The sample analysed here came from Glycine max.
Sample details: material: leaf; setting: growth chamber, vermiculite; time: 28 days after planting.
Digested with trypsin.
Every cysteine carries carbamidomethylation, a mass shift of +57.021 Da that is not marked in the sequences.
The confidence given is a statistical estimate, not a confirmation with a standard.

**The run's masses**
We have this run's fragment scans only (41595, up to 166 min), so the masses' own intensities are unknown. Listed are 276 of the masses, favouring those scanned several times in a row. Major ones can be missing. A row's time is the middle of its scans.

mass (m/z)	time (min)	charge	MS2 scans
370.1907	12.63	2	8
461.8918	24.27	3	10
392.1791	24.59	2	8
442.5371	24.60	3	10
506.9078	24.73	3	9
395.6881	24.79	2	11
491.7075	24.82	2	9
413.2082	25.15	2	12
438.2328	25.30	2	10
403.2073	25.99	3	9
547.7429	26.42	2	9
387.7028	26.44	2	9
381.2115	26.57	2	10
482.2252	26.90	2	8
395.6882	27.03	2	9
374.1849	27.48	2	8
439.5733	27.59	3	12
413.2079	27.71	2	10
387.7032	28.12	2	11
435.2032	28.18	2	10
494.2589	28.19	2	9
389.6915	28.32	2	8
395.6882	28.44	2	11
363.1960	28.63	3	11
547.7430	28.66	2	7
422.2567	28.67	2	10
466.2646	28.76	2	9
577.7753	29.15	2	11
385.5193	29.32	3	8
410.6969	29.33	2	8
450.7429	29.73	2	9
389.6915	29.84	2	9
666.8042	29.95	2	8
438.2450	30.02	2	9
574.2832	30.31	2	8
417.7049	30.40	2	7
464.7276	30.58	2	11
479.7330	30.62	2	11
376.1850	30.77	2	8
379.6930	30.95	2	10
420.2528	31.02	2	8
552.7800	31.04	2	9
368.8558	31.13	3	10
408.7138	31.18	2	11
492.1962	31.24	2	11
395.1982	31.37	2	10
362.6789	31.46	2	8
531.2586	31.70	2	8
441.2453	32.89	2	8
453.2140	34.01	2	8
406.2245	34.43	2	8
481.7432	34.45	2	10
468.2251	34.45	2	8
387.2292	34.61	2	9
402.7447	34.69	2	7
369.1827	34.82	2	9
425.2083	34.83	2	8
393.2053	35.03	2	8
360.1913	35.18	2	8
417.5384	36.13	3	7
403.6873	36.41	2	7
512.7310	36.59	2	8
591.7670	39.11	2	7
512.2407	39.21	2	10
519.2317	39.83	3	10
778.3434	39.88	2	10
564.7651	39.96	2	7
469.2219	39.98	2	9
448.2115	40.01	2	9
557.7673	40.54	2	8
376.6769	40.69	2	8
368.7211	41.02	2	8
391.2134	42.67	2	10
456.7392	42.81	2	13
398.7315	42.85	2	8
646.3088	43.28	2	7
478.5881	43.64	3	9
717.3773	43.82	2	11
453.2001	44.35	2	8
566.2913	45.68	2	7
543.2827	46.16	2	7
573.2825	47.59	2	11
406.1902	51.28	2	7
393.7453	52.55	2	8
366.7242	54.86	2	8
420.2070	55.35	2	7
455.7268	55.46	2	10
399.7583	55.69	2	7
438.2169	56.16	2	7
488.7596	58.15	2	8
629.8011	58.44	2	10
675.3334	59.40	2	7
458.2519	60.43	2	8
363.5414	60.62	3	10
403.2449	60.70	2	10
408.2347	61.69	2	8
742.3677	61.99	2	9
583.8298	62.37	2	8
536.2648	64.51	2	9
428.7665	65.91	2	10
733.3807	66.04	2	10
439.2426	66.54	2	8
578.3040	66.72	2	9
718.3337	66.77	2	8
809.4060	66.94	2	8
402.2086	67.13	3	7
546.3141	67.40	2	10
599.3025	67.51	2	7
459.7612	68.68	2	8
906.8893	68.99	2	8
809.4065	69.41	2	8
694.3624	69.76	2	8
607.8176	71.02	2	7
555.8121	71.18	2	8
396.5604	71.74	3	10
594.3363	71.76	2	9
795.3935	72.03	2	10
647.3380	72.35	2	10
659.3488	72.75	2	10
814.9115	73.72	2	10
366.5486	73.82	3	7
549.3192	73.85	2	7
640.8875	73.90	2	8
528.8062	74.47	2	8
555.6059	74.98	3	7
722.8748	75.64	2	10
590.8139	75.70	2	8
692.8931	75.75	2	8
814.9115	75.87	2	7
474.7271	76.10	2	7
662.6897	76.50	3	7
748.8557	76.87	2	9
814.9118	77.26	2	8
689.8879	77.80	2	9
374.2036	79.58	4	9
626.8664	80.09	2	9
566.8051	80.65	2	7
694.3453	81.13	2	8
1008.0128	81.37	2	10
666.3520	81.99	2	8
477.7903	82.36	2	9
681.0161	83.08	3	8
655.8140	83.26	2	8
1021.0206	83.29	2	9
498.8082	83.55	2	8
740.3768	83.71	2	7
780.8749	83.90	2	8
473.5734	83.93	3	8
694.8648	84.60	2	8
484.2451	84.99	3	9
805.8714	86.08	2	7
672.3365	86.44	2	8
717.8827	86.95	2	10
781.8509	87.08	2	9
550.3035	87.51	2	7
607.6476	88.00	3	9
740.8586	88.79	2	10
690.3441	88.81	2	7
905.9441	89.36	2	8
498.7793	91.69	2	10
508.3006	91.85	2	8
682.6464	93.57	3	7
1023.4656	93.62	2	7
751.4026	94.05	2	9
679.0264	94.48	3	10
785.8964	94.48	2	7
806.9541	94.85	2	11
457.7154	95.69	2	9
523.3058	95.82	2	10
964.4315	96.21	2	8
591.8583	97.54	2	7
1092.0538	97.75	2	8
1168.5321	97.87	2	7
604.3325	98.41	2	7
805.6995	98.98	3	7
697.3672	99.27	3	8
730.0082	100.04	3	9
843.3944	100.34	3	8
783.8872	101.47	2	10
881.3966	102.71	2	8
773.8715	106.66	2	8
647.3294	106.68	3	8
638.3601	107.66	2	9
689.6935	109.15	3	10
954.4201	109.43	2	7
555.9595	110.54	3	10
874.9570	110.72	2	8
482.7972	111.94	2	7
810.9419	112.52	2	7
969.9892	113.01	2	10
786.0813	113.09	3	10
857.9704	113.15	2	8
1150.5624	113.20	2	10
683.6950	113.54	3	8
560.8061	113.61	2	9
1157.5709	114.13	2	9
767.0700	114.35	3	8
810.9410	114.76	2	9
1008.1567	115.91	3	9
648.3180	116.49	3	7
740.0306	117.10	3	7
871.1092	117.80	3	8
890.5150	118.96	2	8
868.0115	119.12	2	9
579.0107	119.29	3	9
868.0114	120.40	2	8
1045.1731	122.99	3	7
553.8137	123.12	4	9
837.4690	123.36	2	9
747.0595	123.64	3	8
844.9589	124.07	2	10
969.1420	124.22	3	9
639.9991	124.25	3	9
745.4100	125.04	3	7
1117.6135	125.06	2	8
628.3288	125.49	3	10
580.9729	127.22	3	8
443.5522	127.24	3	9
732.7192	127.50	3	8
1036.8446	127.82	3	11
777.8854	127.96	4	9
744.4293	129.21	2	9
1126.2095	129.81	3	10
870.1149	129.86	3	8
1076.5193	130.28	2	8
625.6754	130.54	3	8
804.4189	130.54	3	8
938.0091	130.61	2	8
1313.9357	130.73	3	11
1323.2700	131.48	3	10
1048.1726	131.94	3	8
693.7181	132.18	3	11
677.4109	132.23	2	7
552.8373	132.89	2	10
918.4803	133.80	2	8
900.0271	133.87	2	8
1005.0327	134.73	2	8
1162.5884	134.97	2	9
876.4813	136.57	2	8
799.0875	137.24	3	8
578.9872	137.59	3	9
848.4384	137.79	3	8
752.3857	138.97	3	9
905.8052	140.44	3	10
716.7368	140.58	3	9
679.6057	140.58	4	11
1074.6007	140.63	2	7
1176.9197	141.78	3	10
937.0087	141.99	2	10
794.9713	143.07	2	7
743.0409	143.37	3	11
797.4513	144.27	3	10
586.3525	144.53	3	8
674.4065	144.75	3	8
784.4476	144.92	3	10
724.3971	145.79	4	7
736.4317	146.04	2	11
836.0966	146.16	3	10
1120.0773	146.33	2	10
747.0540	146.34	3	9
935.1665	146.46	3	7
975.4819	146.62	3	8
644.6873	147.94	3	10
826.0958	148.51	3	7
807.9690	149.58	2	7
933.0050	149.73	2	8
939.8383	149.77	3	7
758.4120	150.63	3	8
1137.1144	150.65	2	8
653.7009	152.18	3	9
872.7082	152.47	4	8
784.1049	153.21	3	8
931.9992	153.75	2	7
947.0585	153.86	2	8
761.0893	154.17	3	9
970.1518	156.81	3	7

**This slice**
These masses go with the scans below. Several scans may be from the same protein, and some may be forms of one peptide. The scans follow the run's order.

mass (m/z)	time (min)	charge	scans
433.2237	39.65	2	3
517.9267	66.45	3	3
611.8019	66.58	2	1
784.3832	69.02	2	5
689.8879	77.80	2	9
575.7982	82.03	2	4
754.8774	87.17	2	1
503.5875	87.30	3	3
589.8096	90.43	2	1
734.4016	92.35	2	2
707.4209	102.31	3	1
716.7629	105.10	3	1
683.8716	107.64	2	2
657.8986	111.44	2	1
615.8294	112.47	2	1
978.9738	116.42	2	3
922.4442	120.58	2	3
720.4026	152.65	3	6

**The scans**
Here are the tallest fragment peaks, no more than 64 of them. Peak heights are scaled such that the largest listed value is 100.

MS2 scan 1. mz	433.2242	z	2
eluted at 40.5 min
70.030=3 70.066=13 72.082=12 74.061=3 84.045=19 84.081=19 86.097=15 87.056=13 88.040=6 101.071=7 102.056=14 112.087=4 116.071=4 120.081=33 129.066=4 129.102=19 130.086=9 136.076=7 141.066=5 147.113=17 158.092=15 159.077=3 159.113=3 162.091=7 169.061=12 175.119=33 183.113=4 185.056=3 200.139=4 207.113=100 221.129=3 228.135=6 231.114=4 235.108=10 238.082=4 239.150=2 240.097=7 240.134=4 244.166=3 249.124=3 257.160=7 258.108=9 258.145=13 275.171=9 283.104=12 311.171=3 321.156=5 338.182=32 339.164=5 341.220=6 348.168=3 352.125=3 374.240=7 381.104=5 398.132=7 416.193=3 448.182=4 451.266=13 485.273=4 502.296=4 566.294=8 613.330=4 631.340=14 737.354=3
Assignment: SFEQVQK (very strong)
Peak assignments: V immonium = 72.082, E-H2O immonium = 84.045, K-NH3 immonium = 84.081, Q immonium = 101.071, E immonium = 102.056, F immonium = 120.081, y1-H2O = 129.102, y1-NH3 = 130.086, y1 = 147.113, a2 = 207.113, b2 = 235.108, y2-H2O = 257.160, y2-NH3 = 258.145, y2 = 275.171, y3 = 374.240, y4-NH3 = 485.273, y4 = 502.296, y5-H2O = 613.330, y5 = 631.340

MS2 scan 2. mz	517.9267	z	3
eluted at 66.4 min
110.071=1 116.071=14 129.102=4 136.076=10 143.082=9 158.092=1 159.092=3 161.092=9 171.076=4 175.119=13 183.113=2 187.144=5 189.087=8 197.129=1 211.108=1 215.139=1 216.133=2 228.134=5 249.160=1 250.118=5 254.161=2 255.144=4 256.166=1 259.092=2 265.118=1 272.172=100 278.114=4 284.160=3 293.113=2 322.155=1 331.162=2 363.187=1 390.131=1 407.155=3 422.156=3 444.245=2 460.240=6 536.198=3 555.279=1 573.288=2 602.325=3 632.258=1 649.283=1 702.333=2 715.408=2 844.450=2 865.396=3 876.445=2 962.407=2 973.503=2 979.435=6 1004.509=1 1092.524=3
Assignment: STLNYEEISKDPR (very strong)
Peak assignments: Y immonium = 136.076, y1-NH3 = 158.092, a2 = 161.092, b2-H2O = 171.076, y1 = 175.119, TL-CO internal = 187.144, b2 = 189.087, TL-H2O internal = 197.129, TL internal = 215.139, SK internal = 216.133, LN internal = 228.134, NY-CO internal = 250.118, y2-H2O = 254.161, y2-NH3 = 255.144, EE internal = 259.092, YE-CO internal = 265.118, y2 = 272.172, NY internal = 278.114, b3-H2O = 284.160, YE internal = 293.113, SKD internal = 331.162, NYE internal = 407.155, YEE internal = 422.156, ISKD internal = 444.245, NYEE internal = 536.198, y5 = 602.325, y6 = 715.408, y7 = 844.450, y8 = 973.503

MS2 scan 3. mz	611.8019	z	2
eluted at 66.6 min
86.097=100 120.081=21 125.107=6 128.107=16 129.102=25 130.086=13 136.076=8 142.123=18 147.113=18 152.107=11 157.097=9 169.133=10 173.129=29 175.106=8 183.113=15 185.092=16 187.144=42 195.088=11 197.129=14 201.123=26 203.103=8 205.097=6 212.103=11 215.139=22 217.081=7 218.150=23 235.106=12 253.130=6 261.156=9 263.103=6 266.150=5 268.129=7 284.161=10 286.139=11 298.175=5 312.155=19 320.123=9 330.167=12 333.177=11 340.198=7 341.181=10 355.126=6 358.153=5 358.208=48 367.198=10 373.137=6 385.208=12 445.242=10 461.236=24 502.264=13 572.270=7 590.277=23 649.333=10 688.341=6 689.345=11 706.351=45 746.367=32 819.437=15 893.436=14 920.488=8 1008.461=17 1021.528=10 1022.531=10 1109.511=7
Assignment: LTDFGVEGADAK (very strong)
Peak assignments: L/I immonium = 86.097, F immonium = 120.081, y1-H2O = 129.102, y1-NH3 = 130.086, y1 = 147.113, GV internal = 157.097, a2 = 187.144, b2-H2O = 197.129, y2-NH3 = 201.123, FG internal = 205.097, b2 = 215.139, TD internal = 217.081, y2 = 218.150, DF-CO internal = 235.106, DF internal = 263.103, GVE-H2O internal = 268.129, GVE internal = 286.139, b3-H2O = 312.155, DFG internal = 320.123, b3 = 330.167, y3 = 333.177, EGAD internal = 373.137, y5 = 461.236, y6-H2O = 572.270, y6 = 590.277, y7 = 689.345, y8 = 746.367, y9 = 893.436, y10 = 1008.461, y11 = 1109.511
Further peaks fit a co-eluting peptide: VTTTIGFGSPNK, 2+, precursor 611.33. Ions: y2 = 261.156, y3 = 358.208, y4 = 445.242, y5 = 502.264, y6 = 649.333, y7 = 706.351, y8 = 819.437, y9 = 920.488, y10 = 1021.528

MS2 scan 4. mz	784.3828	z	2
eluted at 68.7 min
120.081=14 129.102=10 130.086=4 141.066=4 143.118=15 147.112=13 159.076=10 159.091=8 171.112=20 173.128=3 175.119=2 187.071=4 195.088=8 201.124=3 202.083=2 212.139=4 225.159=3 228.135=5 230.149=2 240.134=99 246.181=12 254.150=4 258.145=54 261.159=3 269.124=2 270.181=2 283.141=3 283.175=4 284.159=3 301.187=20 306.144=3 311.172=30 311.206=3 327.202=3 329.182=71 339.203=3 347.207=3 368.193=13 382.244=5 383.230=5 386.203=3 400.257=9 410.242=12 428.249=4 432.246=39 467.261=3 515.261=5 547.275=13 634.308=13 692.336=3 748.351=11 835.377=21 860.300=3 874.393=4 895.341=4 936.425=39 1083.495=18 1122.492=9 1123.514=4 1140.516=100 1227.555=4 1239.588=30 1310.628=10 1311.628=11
Assignment: GTVAVGFTSNSDGEVK (very strong)
Peak assignments: F immonium = 120.081, y1-H2O = 129.102, y1-NH3 = 130.086, b2-H2O = 141.066, VA-CO internal = 143.118, y1 = 147.112, b2 = 159.076, VA internal = 171.112, TV-CO internal = 173.128, GE internal = 187.071, TV internal = 201.124, SN internal = 202.083, AVG internal = 228.135, a3 = 230.149, b3-H2O = 240.134, y2 = 246.181, b3 = 258.145, VAV internal = 270.181, a4 = 301.187, GFT internal = 306.144, b4-H2O = 311.172, VAVG internal = 327.202, b4 = 329.182, a5 = 400.257, b5-H2O = 410.242, b5 = 428.249, y4 = 432.246, b6-H2O = 467.261, y5 = 547.275, y6 = 634.308, y7 = 748.351, y8 = 835.377, y9 = 936.425, y10 = 1083.495, y11-H2O = 1122.492, y11 = 1140.516, y12 = 1239.588, y13 = 1310.628, y13 13C = 1311.628

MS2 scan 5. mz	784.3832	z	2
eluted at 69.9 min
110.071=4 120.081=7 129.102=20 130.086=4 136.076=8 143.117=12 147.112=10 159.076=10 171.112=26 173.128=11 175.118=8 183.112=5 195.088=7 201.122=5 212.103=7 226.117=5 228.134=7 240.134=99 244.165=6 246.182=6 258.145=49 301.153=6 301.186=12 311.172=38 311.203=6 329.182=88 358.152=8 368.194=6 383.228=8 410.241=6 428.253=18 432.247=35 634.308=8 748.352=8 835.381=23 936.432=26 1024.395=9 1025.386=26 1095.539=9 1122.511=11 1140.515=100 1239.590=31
Same precursor as scan 4. Recurring here: that scan's y2, y4, y6, y7, y8, y9, y11 and y12.
Assignment: GTVAVGFTSNSDGEVK (very strong)
Peak assignments: F immonium = 120.081, y1-H2O = 129.102, y1-NH3 = 130.086, VA-CO internal = 143.117, y1 = 147.112, b2 = 159.076, VA internal = 171.112, AVG internal = 228.134, b3-H2O = 240.134, y2 = 246.182, b3 = 258.145, a4 = 301.186, b4-H2O = 311.172, b4 = 329.182, b5-H2O = 410.241, b5 = 428.253, y4 = 432.247, y6 = 634.308, y7 = 748.352, y8 = 835.381, y9 = 936.432, y11-H2O = 1122.511, y11 = 1140.515, y12 = 1239.590

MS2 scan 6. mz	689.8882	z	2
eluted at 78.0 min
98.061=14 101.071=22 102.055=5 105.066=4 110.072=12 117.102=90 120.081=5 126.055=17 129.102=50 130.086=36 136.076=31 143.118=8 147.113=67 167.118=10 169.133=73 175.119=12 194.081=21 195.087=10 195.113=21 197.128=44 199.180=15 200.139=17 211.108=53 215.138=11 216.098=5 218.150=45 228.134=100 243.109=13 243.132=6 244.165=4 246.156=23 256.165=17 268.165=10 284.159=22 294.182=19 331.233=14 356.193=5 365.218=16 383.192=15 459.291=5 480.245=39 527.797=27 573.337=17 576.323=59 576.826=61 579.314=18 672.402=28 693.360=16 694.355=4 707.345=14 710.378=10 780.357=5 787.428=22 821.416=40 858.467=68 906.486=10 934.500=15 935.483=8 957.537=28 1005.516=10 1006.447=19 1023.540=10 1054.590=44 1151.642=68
Assignment: VQPPVADVNQLAK (very strong)
Peak assignments: Q immonium = 101.071, y1-H2O = 129.102, y1-NH3 = 130.086, y1 = 147.113, PP-CO internal = 167.118, PV-CO internal = 169.133, PP internal = 195.113, PV internal = 197.128, a2 = 200.139, b2-NH3 = 211.108, y2 = 218.150, b2 = 228.134, NQ internal = 243.109, PVA internal = 268.165, PPV internal = 294.182, y3 = 331.233, NQL internal = 356.193, PPVA internal = 365.218, PVAD internal = 383.192, y4 = 459.291, PPVAD internal = 480.245, y10++ = 527.797, y5 = 573.337, y11++ = 576.323, y11++ 13C = 576.826, PPVADV internal = 579.314, y6 = 672.402, y7 = 787.428, y8 = 858.467, y9 = 957.537, y10 = 1054.590, y11 = 1151.642

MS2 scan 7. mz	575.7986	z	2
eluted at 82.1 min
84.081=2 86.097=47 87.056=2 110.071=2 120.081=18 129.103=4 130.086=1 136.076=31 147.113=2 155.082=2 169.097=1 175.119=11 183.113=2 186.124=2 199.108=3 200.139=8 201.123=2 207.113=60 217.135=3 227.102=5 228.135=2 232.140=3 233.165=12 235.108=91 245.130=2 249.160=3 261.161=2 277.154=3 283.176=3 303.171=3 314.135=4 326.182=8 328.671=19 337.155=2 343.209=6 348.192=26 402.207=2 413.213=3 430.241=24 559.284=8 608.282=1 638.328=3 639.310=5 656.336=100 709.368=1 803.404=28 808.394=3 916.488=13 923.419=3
Assignment: AYLFPESPAR (very strong)
Peak assignments: L/I immonium = 86.097, F immonium = 120.081, Y immonium = 136.076, PA internal = 169.097, y1 = 175.119, PE-CO internal = 199.108, a2 = 207.113, FP-CO internal = 217.135, PE internal = 227.102, LF-CO internal = 233.165, b2 = 235.108, FP internal = 245.130, YL-CO internal = 249.160, LF internal = 261.161, YL internal = 277.154, PES internal = 314.135, y3-NH3 = 326.182, y6++ = 328.671, y3 = 343.209, b3 = 348.192, y7++ = 402.207, y4-NH3 = 413.213, y4 = 430.241, y5 = 559.284, y6-H2O = 638.328, y6-NH3 = 639.310, y6 = 656.336, y7 = 803.404, b7 = 808.394, y8 = 916.488

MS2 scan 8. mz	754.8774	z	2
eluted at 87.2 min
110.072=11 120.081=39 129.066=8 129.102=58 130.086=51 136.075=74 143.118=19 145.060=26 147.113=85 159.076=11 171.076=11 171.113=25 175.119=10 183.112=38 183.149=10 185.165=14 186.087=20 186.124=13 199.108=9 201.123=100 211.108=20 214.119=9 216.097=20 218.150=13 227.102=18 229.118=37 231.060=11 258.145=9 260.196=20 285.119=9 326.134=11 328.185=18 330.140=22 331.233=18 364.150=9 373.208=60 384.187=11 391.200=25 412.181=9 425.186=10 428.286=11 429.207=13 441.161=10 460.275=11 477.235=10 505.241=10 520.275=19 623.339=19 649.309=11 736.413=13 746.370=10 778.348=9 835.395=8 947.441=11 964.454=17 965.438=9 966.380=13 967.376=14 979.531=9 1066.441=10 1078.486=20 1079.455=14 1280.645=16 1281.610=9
Assignment: EVDDADKLYEAIK (very strong)
Peak assignments: y1-H2O = 129.102, y1-NH3 = 130.086, Y immonium = 136.075, y1 = 147.113, a2 = 201.123, b2-H2O = 211.108, b2 = 229.118, y2 = 260.196, b3-H2O = 326.134, y3 = 331.233, YEA internal = 364.150, b4-H2O = 441.161, y4 = 460.275, LYEA internal = 477.235, y5 = 623.339, y11 = 1280.645
Further peaks fit a co-eluting peptide: SGANVNWEEFPEK, 2+, precursor 753.84. Ions: b2 = 145.060, b3 = 216.097, b4 = 330.140, y3 = 373.208, b5 = 429.207, y4 = 520.275, y8 = 1078.486

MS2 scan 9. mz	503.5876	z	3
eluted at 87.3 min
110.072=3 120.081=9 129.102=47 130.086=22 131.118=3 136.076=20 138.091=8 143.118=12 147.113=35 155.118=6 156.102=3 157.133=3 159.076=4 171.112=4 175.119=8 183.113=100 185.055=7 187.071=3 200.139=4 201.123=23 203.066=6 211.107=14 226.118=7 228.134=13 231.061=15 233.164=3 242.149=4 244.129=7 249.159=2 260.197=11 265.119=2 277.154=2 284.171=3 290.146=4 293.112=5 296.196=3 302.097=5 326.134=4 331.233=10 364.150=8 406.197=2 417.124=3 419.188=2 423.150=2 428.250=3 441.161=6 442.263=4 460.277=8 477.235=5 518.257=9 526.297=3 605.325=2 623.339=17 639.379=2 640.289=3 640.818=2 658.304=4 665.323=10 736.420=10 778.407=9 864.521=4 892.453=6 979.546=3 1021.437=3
The same neutral mass as scan 8, at another charge and at about the same time. Recurring here: that scan's y1, y2, y3, y4 and y5.
Assignment: EVDDADKLYEAIK (very strong)
Peak assignments: y1-H2O = 129.102, y1-NH3 = 130.086, Y immonium = 136.076, y1 = 147.113, a2 = 201.123, b2-H2O = 211.107, y2 = 260.197, DDA internal = 302.097, b3-H2O = 326.134, y3 = 331.233, YEA internal = 364.150, LYE internal = 406.197, DDAD internal = 417.124, ADKL internal = 428.250, b4-H2O = 441.161, y4-H2O = 442.263, y4 = 460.277, LYEA internal = 477.235, y5-H2O = 605.325, y5 = 623.339, y11++ = 640.818, y6 = 736.420, y7 = 864.521, y8 = 979.546
Further peaks fit a co-eluting peptide: INLFVEDR, 2+, precursor 503.27. Ions: y1 = 175.119, b2 = 228.134, y2 = 290.146, y3 = 419.188, y4 = 518.257, y5 = 665.323, y6 = 778.407, y7 = 892.453

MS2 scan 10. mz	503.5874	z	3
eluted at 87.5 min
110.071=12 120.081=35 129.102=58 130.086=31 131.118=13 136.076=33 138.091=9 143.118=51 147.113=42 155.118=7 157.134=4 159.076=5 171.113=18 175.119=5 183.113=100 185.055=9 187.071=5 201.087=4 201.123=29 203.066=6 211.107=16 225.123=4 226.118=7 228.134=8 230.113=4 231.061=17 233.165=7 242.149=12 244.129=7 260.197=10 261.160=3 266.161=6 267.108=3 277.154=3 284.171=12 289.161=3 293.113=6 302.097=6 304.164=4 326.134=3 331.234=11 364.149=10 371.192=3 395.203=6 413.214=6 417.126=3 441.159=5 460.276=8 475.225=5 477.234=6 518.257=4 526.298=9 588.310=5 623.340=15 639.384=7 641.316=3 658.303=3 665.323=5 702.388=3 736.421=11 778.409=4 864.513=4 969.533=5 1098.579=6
Same neutral mass as scan 8, in a different charge state and at about the same time. Shared peaks include that scan's y1, y2, y3, y4 and y5.
Assignment: EVDDADKLYEAIK (very strong)
Peak assignments: y1-H2O = 129.102, y1-NH3 = 130.086, Y immonium = 136.076, y1 = 147.113, a2 = 201.123, b2-H2O = 211.107, y2 = 260.197, DDA internal = 302.097, b3-H2O = 326.134, y3 = 331.234, YEA internal = 364.149, DDAD internal = 417.126, b4-H2O = 441.159, y4 = 460.276, LYEA internal = 477.234, y5 = 623.340, y6 = 736.421, y7 = 864.513

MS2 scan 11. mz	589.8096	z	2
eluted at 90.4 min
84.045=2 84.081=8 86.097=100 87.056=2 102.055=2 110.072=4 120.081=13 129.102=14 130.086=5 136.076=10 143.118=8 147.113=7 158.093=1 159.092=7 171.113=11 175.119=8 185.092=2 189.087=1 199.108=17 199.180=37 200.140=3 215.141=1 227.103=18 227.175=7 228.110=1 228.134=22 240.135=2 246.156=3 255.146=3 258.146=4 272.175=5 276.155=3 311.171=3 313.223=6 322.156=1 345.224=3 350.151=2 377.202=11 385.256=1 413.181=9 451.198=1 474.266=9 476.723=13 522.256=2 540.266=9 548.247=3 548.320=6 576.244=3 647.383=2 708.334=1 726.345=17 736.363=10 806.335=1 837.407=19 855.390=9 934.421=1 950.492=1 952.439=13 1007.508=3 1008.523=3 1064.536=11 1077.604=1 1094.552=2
Assignment: LLPEWYTEK (very strong)
Peak assignments: E-H2O immonium = 84.045, K-NH3 immonium = 84.081, L/I immonium = 86.097, E immonium = 102.055, y1-H2O = 129.102, y1-NH3 = 130.086, Y immonium = 136.076, y1 = 147.113, W immonium = 159.092, PE-CO internal = 199.108, a2 = 199.180, PE internal = 227.103, b2 = 227.175, y2-H2O = 258.146, y2 = 276.155, WY-CO internal = 322.156, WY internal = 350.151, y3 = 377.202, PEW internal = 413.181, WYT internal = 451.198, y7++ = 476.723, y4-H2O = 522.256, y4 = 540.266, PEWY internal = 576.244, y5-H2O = 708.334, y5 = 726.345, PEWYTE internal = 806.335, y6 = 855.390, y7-H2O = 934.421, y7 = 952.439
Further peaks fit a co-eluting peptide: IGGLTFDEVAR, 2+, precursor 589.31. Ions: b2 = 171.113, y1 = 175.119, b3 = 228.134, y2 = 246.156, y3 = 345.224, y4 = 474.266, y6 = 736.363, y7 = 837.407, y8 = 950.492, y9 = 1007.508, y10 = 1064.536

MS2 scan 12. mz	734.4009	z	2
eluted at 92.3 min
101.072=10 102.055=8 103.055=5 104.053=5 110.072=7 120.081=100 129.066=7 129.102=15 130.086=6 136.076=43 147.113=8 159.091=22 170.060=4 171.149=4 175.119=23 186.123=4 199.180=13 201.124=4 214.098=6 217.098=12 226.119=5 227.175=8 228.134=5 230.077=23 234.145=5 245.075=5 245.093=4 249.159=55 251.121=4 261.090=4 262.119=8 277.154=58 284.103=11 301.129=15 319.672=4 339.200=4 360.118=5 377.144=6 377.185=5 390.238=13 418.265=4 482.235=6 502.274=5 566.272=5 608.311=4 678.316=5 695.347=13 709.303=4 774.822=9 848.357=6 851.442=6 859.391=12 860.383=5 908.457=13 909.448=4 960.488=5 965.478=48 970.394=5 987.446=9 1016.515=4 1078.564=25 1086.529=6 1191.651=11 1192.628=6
Assignment: YIILGGGVSAGYAAR (very strong)
Peak assignments: AG-CO internal = 101.072, AG internal = 129.066, Y immonium = 136.076, y1 = 175.119, II-CO internal = 199.180, II internal = 227.175, LGG internal = 228.134, a2 = 249.159, b2 = 277.154, b3 = 390.238, y6 = 608.311, y7-NH3 = 678.316, y7 = 695.347, y9 = 851.442, y10 = 908.457, y11 = 965.478, y12 = 1078.564, y13 = 1191.651

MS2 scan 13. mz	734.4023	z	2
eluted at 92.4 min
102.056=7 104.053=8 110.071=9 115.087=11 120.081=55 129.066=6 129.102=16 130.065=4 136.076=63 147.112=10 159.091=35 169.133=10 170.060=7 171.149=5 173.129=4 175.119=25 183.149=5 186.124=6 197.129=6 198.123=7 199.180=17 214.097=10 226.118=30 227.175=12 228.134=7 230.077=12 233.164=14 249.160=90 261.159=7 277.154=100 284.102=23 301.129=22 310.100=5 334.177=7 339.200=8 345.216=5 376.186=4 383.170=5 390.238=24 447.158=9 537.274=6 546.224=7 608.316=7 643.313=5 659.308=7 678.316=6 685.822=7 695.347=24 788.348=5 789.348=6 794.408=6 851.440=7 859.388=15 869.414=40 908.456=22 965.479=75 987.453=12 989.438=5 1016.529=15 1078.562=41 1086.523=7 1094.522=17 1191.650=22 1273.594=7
The same precursor as scan 12 and at about the same time. Shared peaks include scan 12's y1, y6, y7, y9, y10, y11, y12 and y13.
Assignment: YIILGGGVSAGYAAR (very strong)
Peak assignments: AG internal = 129.066, Y immonium = 136.076, y1 = 175.119, II-CO internal = 199.180, II internal = 227.175, LGG internal = 228.134, a2 = 249.160, b2 = 277.154, b3 = 390.238, y5 = 537.274, y6 = 608.316, y7-NH3 = 678.316, y7 = 695.347, y8 = 794.408, y9 = 851.440, y10 = 908.456, y11 = 965.479, y12 = 1078.562, y13 = 1191.650

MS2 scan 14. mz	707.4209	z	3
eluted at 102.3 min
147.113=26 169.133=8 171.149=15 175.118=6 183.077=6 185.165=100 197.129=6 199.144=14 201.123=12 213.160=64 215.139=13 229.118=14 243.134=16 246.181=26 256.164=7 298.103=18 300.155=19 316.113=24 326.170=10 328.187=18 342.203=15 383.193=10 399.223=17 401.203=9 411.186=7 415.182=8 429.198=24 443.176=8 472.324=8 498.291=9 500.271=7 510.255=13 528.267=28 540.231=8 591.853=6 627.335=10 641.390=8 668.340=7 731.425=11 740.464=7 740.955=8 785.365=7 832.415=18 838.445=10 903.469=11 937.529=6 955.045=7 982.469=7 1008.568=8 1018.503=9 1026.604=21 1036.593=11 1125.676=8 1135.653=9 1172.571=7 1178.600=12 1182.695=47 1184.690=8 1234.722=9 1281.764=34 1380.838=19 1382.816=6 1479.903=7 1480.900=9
Assignment: VLEADIVVVGVGGRPQTALVK (very strong)
Peak assignments: y1 = 147.113, VV-CO internal = 171.149, a2 = 185.165, VV internal = 199.144, DI-CO internal = 201.123, b2 = 213.160, LE-CO internal = 215.139, DI internal = 229.118, LE internal = 243.134, y2 = 246.181, VVG internal = 256.164, EAD-H2O internal = 298.103, ADI internal = 300.155, EAD internal = 316.113, DIV internal = 328.187, b3 = 342.203, ADIV internal = 399.223, LEAD internal = 429.198, a5 = 500.271, b5-H2O = 510.255, b5 = 528.267, y12++ = 591.853, y13++ = 641.390, b15++ = 731.425, y10 = 1026.604, y11 = 1125.676, y12 = 1182.695, y13 = 1281.764, y14 = 1380.838, y15 = 1479.903, y15 13C = 1480.900
Further peaks fit a co-eluting peptide: TADKPGYVIPVEITVYDDK, 3+, precursor 708.37. Ions: y4 = 540.231, b8 = 832.415, y8 = 982.469, y10 = 1178.600

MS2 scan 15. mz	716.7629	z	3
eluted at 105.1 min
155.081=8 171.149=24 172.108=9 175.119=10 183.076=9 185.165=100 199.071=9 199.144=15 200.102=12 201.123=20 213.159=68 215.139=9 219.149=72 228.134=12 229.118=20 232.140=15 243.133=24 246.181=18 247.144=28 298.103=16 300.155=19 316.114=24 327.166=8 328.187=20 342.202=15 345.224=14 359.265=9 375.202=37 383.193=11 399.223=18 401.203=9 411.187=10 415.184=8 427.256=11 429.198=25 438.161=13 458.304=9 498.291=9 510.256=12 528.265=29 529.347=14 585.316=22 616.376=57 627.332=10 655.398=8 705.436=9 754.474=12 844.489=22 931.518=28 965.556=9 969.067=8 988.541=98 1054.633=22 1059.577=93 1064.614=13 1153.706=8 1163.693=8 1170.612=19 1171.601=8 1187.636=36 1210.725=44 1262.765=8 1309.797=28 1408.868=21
Assignment: VLEADIVVVGVGGRPQTVLVK (very strong)
Peak assignments: a2 = 185.165, b2 = 213.159, y2 = 246.181, EAD-H2O internal = 298.103, ADI internal = 300.155, EAD internal = 316.114, PQT internal = 327.166, DIV internal = 328.187, b3 = 342.202, y3 = 359.265, ADIV internal = 399.223, DIVV internal = 427.256, LEAD internal = 429.198, b5-H2O = 510.256, b5 = 528.265, y13++ = 655.398, y15++ = 754.474, y10 = 1054.633, y11 = 1153.706, y12 = 1210.725, y13 = 1309.797, y14 = 1408.868
Further peaks fit a co-eluting peptide: FVQAGSEVSALLGR, 2+, precursor 717.39. Ions: y1 = 175.119, y2 = 232.140, b2 = 247.144, y3 = 345.224, b3 = 375.202, y5 = 529.347, y6 = 616.376, y8 = 844.489, y9 = 931.518, y10 = 988.541, y11 = 1059.577, y12 = 1187.636

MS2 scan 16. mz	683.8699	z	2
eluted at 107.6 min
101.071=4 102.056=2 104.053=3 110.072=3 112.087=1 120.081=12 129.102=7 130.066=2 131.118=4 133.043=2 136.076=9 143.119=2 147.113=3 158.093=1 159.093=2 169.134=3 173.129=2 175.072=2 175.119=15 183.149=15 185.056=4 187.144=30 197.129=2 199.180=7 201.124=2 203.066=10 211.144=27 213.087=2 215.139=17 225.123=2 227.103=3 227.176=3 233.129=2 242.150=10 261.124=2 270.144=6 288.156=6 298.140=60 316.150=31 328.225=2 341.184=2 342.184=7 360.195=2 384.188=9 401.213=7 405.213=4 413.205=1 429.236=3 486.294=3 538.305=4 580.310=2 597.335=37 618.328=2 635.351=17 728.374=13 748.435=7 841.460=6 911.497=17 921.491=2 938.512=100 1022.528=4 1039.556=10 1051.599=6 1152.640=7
Assignment: DSIIPLMPVPER (strong)
Peak assignments: E immonium = 102.056, M immonium = 104.053, R-NH3 immonium = 112.087, y1-NH3 = 158.093, PV-CO internal = 169.134, SI-CO internal = 173.129, a2 = 175.072, y1 = 175.119, IP-CO internal = 183.149, b2-H2O = 185.056, PV internal = 197.129, II-CO internal = 199.180, SI internal = 201.124, b2 = 203.066, IP internal = 211.144, PE internal = 227.103, II internal = 227.176, a3 = 288.156, b3-H2O = 298.140, b3 = 316.150, PLM internal = 342.184, y3-NH3 = 384.188, y3 = 401.213, b4 = 429.236, PLMPV internal = 538.305, y5-NH3 = 580.310, y5 = 597.335, y6 = 728.374, y7 = 841.460, y8-NH3 = 921.491, y8 = 938.512, y9 = 1051.599

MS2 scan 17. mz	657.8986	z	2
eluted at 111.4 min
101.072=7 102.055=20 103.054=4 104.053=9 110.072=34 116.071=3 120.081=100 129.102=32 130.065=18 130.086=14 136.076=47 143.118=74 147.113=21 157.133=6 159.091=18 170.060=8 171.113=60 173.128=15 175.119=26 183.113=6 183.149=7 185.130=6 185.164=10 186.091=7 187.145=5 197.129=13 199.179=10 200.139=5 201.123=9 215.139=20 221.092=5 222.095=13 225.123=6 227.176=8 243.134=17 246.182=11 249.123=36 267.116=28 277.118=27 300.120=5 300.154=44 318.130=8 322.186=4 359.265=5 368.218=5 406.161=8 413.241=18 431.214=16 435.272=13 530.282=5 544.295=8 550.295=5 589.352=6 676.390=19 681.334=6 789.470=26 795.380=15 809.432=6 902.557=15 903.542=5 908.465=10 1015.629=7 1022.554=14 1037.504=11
Assignment: GIELILSTEIVK (very strong)
Peak assignments: E immonium = 102.055, y1-H2O = 129.102, y1-NH3 = 130.086, a2 = 143.118, y1 = 147.113, b2 = 171.113, y2 = 246.182, STE-H2O internal = 300.120, b3 = 300.154, STE internal = 318.130, y3 = 359.265, b4 = 413.241, LSTE internal = 431.214, y5 = 589.352, y6 = 676.390, y7 = 789.470, y8 = 902.557, y9 = 1015.629
Further peaks fit a co-eluting peptide: FEELNMDLFR, 2+, precursor 657.31. Ions: y1 = 175.119, b2 = 277.118, y2 = 322.186, b3 = 406.161, y3 = 435.272, y4 = 550.295, y5 = 681.334, y6 = 795.380, y7 = 908.465, y8 = 1037.504

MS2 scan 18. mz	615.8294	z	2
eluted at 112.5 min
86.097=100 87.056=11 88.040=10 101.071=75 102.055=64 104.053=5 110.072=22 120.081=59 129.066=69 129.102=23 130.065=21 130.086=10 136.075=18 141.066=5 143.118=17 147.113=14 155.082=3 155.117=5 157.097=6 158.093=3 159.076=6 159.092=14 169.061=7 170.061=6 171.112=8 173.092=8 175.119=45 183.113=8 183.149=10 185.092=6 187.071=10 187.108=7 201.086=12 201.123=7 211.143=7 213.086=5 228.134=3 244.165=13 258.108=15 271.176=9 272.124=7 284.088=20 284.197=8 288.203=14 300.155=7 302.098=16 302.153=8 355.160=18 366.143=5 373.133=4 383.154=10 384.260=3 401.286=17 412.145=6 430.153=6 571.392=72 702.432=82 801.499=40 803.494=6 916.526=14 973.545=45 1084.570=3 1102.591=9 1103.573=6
Assignment: GAEGDVMGLLLR (very strong)
Peak assignments: L/I immonium = 86.097, D immonium = 88.040, a2 = 101.071, E immonium = 102.055, M immonium = 104.053, b2 = 129.066, GL-CO internal = 143.118, y1-NH3 = 158.093, EG-CO internal = 159.076, EG-H2O internal = 169.061, GL internal = 171.112, AE-CO internal = 173.092, y1 = 175.119, EG internal = 187.071, AE internal = 201.086, b3 = 258.108, y2-NH3 = 271.176, GDV internal = 272.124, EGD-H2O internal = 284.088, GLL internal = 284.197, y2 = 288.203, EGD internal = 302.098, MGL internal = 302.153, AEGD internal = 373.133, y3-NH3 = 384.260, y3 = 401.286, b5-H2O = 412.145, b5 = 430.153, y5 = 571.392, y6 = 702.432, y7 = 801.499, y8 = 916.526, y9 = 973.545, y10-H2O = 1084.570, y10 = 1102.591

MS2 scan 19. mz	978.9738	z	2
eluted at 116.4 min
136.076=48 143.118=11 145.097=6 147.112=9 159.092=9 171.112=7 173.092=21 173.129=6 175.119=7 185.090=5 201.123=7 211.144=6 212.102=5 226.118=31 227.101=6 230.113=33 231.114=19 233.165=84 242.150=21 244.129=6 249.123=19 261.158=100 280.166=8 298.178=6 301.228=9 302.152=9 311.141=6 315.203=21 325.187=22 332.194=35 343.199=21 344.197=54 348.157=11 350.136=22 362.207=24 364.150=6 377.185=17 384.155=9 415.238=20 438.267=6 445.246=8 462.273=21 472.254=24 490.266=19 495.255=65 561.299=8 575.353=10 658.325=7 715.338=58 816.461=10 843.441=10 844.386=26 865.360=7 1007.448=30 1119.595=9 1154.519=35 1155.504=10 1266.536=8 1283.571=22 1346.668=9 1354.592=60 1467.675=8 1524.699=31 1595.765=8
Assignment: LFTAGIAEFYEGYYANK (very strong)
Peak assignments: Y immonium = 136.076, GI-CO internal = 143.118, TA-CO internal = 145.097, y1 = 147.112, GI internal = 171.112, TA internal = 173.092, TAG-H2O internal = 212.102, TAG internal = 230.113, FT-H2O internal = 231.114, a2 = 233.165, AGI internal = 242.150, y2-NH3 = 244.129, FT internal = 249.123, b2 = 261.158, FY internal = 311.141, y3 = 332.194, TAGI internal = 343.199, b3-H2O = 344.197, AEF internal = 348.157, YEG internal = 350.136, b3 = 362.207, FTAG internal = 377.185, GYY internal = 384.155, b4-H2O = 415.238, a5 = 462.273, b5-H2O = 472.254, b5 = 490.266, y4 = 495.255, y5 = 658.325, y6 = 715.338, y7 = 844.386, y8 = 1007.448, y9 = 1154.519, y10-NH3 = 1266.536, y10 = 1283.571, y11 = 1354.592, y12 = 1467.675, y13 = 1524.699, y14 = 1595.765

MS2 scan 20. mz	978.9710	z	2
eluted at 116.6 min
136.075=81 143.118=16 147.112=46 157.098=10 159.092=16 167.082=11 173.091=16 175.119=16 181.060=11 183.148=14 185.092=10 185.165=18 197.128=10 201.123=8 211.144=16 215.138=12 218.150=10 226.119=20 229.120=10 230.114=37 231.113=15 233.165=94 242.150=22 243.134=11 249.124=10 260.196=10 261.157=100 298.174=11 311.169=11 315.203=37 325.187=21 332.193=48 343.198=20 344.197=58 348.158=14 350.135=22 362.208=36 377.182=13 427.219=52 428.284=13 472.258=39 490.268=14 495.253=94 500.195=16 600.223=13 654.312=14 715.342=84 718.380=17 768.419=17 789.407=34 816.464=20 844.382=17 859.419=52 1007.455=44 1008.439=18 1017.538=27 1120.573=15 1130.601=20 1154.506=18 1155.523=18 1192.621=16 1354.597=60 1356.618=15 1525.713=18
The same precursor as scan 19 and at about the same time. The peaks in common include scan 19's y1, y3, y4, y6, y7, y8, y9 and y11.
Assignment: LFTAGIAEFYEGYYANK (very strong)
Peak assignments: Y immonium = 136.075, y1 = 147.112, TA internal = 173.091, TAG internal = 230.114, FT-H2O internal = 231.113, a2 = 233.165, AGI internal = 242.150, FT internal = 249.124, b2 = 261.157, y3 = 332.193, TAGI internal = 343.198, b3-H2O = 344.197, AEF internal = 348.158, YEG internal = 350.135, b3 = 362.208, FTAG internal = 377.182, b5-H2O = 472.258, b5 = 490.268, y4 = 495.253, y6 = 715.342, y7 = 844.382, y8 = 1007.455, y9 = 1154.506, y11 = 1354.597

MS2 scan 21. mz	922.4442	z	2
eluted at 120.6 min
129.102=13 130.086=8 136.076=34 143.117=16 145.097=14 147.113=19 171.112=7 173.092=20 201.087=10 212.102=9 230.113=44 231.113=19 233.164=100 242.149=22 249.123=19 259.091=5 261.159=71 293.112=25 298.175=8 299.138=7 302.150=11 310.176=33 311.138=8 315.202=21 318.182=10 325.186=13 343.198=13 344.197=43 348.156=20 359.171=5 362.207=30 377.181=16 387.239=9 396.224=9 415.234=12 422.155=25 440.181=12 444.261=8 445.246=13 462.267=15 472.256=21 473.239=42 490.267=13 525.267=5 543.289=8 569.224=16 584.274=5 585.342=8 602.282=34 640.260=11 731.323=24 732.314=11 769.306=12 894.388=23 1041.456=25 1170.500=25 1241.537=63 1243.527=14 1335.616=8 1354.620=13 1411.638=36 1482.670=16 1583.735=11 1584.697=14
Assignment: LFTAGIAEFYEEYYK (very strong)
Peak assignments: y1-H2O = 129.102, y1-NH3 = 130.086, Y immonium = 136.076, GI-CO internal = 143.117, TA-CO internal = 145.097, y1 = 147.113, GI internal = 171.112, TA internal = 173.092, AE internal = 201.087, TAG-H2O internal = 212.102, TAG internal = 230.113, FT-H2O internal = 231.113, a2 = 233.164, AGI internal = 242.149, FT internal = 249.123, EE internal = 259.091, b2 = 261.159, YE internal = 293.112, y2 = 310.176, FY internal = 311.138, TAGI internal = 343.198, b3-H2O = 344.197, AEF internal = 348.156, b3 = 362.207, FTAG internal = 377.181, b4-H2O = 415.234, YEE internal = 422.155, EFY internal = 440.181, b5-H2O = 472.256, y3 = 473.239, b5 = 490.267, EFYE internal = 569.224, y4-H2O = 584.274, b6-H2O = 585.342, y4 = 602.282, y5 = 731.323, y6 = 894.388, y7 = 1041.456, y8 = 1170.500, y9 = 1241.537, y10 = 1354.620, y11 = 1411.638, y12 = 1482.670, y13 = 1583.735

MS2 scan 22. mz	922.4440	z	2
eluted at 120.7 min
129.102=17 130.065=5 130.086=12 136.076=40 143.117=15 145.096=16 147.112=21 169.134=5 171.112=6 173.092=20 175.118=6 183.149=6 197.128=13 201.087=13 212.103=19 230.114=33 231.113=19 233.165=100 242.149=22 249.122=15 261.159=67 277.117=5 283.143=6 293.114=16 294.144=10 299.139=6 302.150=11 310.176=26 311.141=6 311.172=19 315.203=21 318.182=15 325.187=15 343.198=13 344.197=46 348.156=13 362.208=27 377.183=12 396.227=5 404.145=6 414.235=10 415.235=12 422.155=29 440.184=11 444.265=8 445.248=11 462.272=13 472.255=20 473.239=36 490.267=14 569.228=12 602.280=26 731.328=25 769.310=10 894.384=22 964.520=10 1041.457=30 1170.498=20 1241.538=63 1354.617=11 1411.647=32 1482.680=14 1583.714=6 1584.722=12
Same precursor as scan 21 and at about the same time. The peaks in common include scan 21's y6, y7, y8, y9, y10, y11, y12 and y13.
Assignment: LFTAGIAEFYEEYYK (very strong)
Peak assignments: y1-H2O = 129.102, y1-NH3 = 130.086, Y immonium = 136.076, GI-CO internal = 143.117, TA-CO internal = 145.096, y1 = 147.112, GI internal = 171.112, TA internal = 173.092, AE internal = 201.087, TAG-H2O internal = 212.103, TAG internal = 230.114, FT-H2O internal = 231.113, a2 = 233.165, AGI internal = 242.149, FT internal = 249.122, b2 = 261.159, EF internal = 277.117, FY-CO internal = 283.143, YE internal = 293.114, y2 = 310.176, FY internal = 311.141, TAGI internal = 343.198, b3-H2O = 344.197, AEF internal = 348.156, b3 = 362.208, FTAG internal = 377.183, YEE-H2O internal = 404.145, b4-H2O = 415.235, YEE internal = 422.155, EFY internal = 440.184, a5 = 462.272, b5-H2O = 472.255, y3 = 473.239, b5 = 490.267, EFYE internal = 569.228, y4 = 602.280, y5 = 731.328, y6 = 894.384, y7 = 1041.457, y8 = 1170.498, y9 = 1241.538, y10 = 1354.617, y11 = 1411.647, y12 = 1482.680, y13 = 1583.714

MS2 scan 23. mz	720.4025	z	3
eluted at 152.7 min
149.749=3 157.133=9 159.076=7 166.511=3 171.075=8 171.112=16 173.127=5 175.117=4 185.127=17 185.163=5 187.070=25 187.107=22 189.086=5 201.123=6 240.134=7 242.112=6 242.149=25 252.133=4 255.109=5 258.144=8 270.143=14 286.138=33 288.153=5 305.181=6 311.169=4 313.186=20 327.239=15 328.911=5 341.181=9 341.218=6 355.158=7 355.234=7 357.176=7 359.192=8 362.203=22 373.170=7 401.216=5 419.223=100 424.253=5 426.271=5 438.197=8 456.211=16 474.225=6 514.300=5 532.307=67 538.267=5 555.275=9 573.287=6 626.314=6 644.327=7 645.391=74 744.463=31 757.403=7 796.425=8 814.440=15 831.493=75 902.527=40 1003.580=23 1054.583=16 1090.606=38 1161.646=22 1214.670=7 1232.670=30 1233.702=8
Assignment: ADVSTVALGIAASTASVILGGGTK (very strong)
Peak assignments: AL-CO internal = 157.133, a2 = 159.076, ST-H2O internal = 171.075, VA internal = 171.112, TV-CO internal = 173.127, AL internal = 185.127, b2 = 187.070, VS internal = 187.107, ST internal = 189.086, TV internal = 201.123, ALG internal = 242.149, a3 = 258.144, b3 = 286.138, y3-NH3 = 288.153, y3 = 305.181, GIAA internal = 313.186, VALG internal = 341.218, b4-H2O = 355.158, ALGI internal = 355.234, STVA internal = 359.192, y4 = 362.203, b4 = 373.170, y5-H2O = 401.216, y5 = 419.223, b5-H2O = 456.211, b5 = 474.225, y6-H2O = 514.300, y6 = 532.307, b6-H2O = 555.275, b6 = 573.287, b7-H2O = 626.314, b7 = 644.327, y7 = 645.391, y8 = 744.463, b8 = 757.403, b9-H2O = 796.425, b9 = 814.440, y9 = 831.493, y10 = 902.527, y11 = 1003.580, y12 = 1090.606, y13 = 1161.646, y14-H2O = 1214.670, y14 = 1232.670

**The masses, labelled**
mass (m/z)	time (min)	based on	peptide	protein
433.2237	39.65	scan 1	SFEQVQK	ATP-dependent Clp protease proteolytic subunit (I1L564)
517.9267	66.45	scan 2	STLNYEEISKDPR	ATP-dependent Clp protease proteolytic subunit (I1L564)
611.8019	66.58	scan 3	LTDFGVEGADAK	monodehydroascorbate reductase (NADH) (A0A0R0HR30)
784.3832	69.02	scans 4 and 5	GTVAVGFTSNSDGEVK	monodehydroascorbate reductase (NADH) (A0A0R0HR30)
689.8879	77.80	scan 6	VQPPVADVNQLAK	a variant or close relative of monodehydroascorbate reductase (NADH) (A0A0R0HR30)
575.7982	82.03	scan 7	AYLFPESPAR	monodehydroascorbate reductase (NADH) (A0A0R0HR30)
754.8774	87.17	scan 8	EVDDADKLYEAIK	monodehydroascorbate reductase (NADH) (A0A0R0HR30)
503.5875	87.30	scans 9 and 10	EVDDADKLYEAIK	monodehydroascorbate reductase (NADH) (A0A0R0HR30)
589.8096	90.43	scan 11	LLPEWYTEK	monodehydroascorbate reductase (NADH) (A0A0R0HR30)
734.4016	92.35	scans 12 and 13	YIILGGGVSAGYAAR	monodehydroascorbate reductase (NADH) (A0A0R0HR30)
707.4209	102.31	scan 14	VLEADIVVVGVGGRPQTALVK	monodehydroascorbate reductase (NADH) (A0A0R0HR30)
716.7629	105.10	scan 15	VLEADIVVVGVGGRPQTVLVK	a variant or close relative of monodehydroascorbate reductase (NADH) (A0A0R0HR30)
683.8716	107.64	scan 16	DSIIPLMPVPER	ATP-dependent Clp protease proteolytic subunit (I1L564)
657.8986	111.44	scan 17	GIELILSTEIVK	monodehydroascorbate reductase (NADH) (A0A0R0HR30)
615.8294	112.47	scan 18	GAEGDVMGLLLR	ATP-dependent Clp protease proteolytic subunit (I1L564)
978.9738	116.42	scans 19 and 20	LFTAGIAEFYEGYYANK	a variant or close relative of monodehydroascorbate reductase (NADH) (A0A0R0HR30)
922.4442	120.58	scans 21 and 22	LFTAGIAEFYEEYYK	monodehydroascorbate reductase (NADH) (A0A0R0HR30)
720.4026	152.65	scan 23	ADVSTVALGIAASTASVILGGGTK	ATP-dependent Clp protease proteolytic subunit (I1L564)

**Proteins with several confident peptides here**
- Scans 1, 2, 16, 18 and 23: 5 peptides of ATP-dependent Clp protease proteolytic subunit (LOC100814084, I1L564). These scans cover residues 89-100, 160-183, 235-241, 267-278 and 281-293 of its 306 residues.
- Scans 3, 4, 5, 6, 7, 8, 9, 10, 11, 12, 13, 14, 15, 17, 19, 20, 21 and 22: 12 peptides of monodehydroascorbate reductase (NADH) (LOC100500084, A0A0R0HR30) or of its close relatives.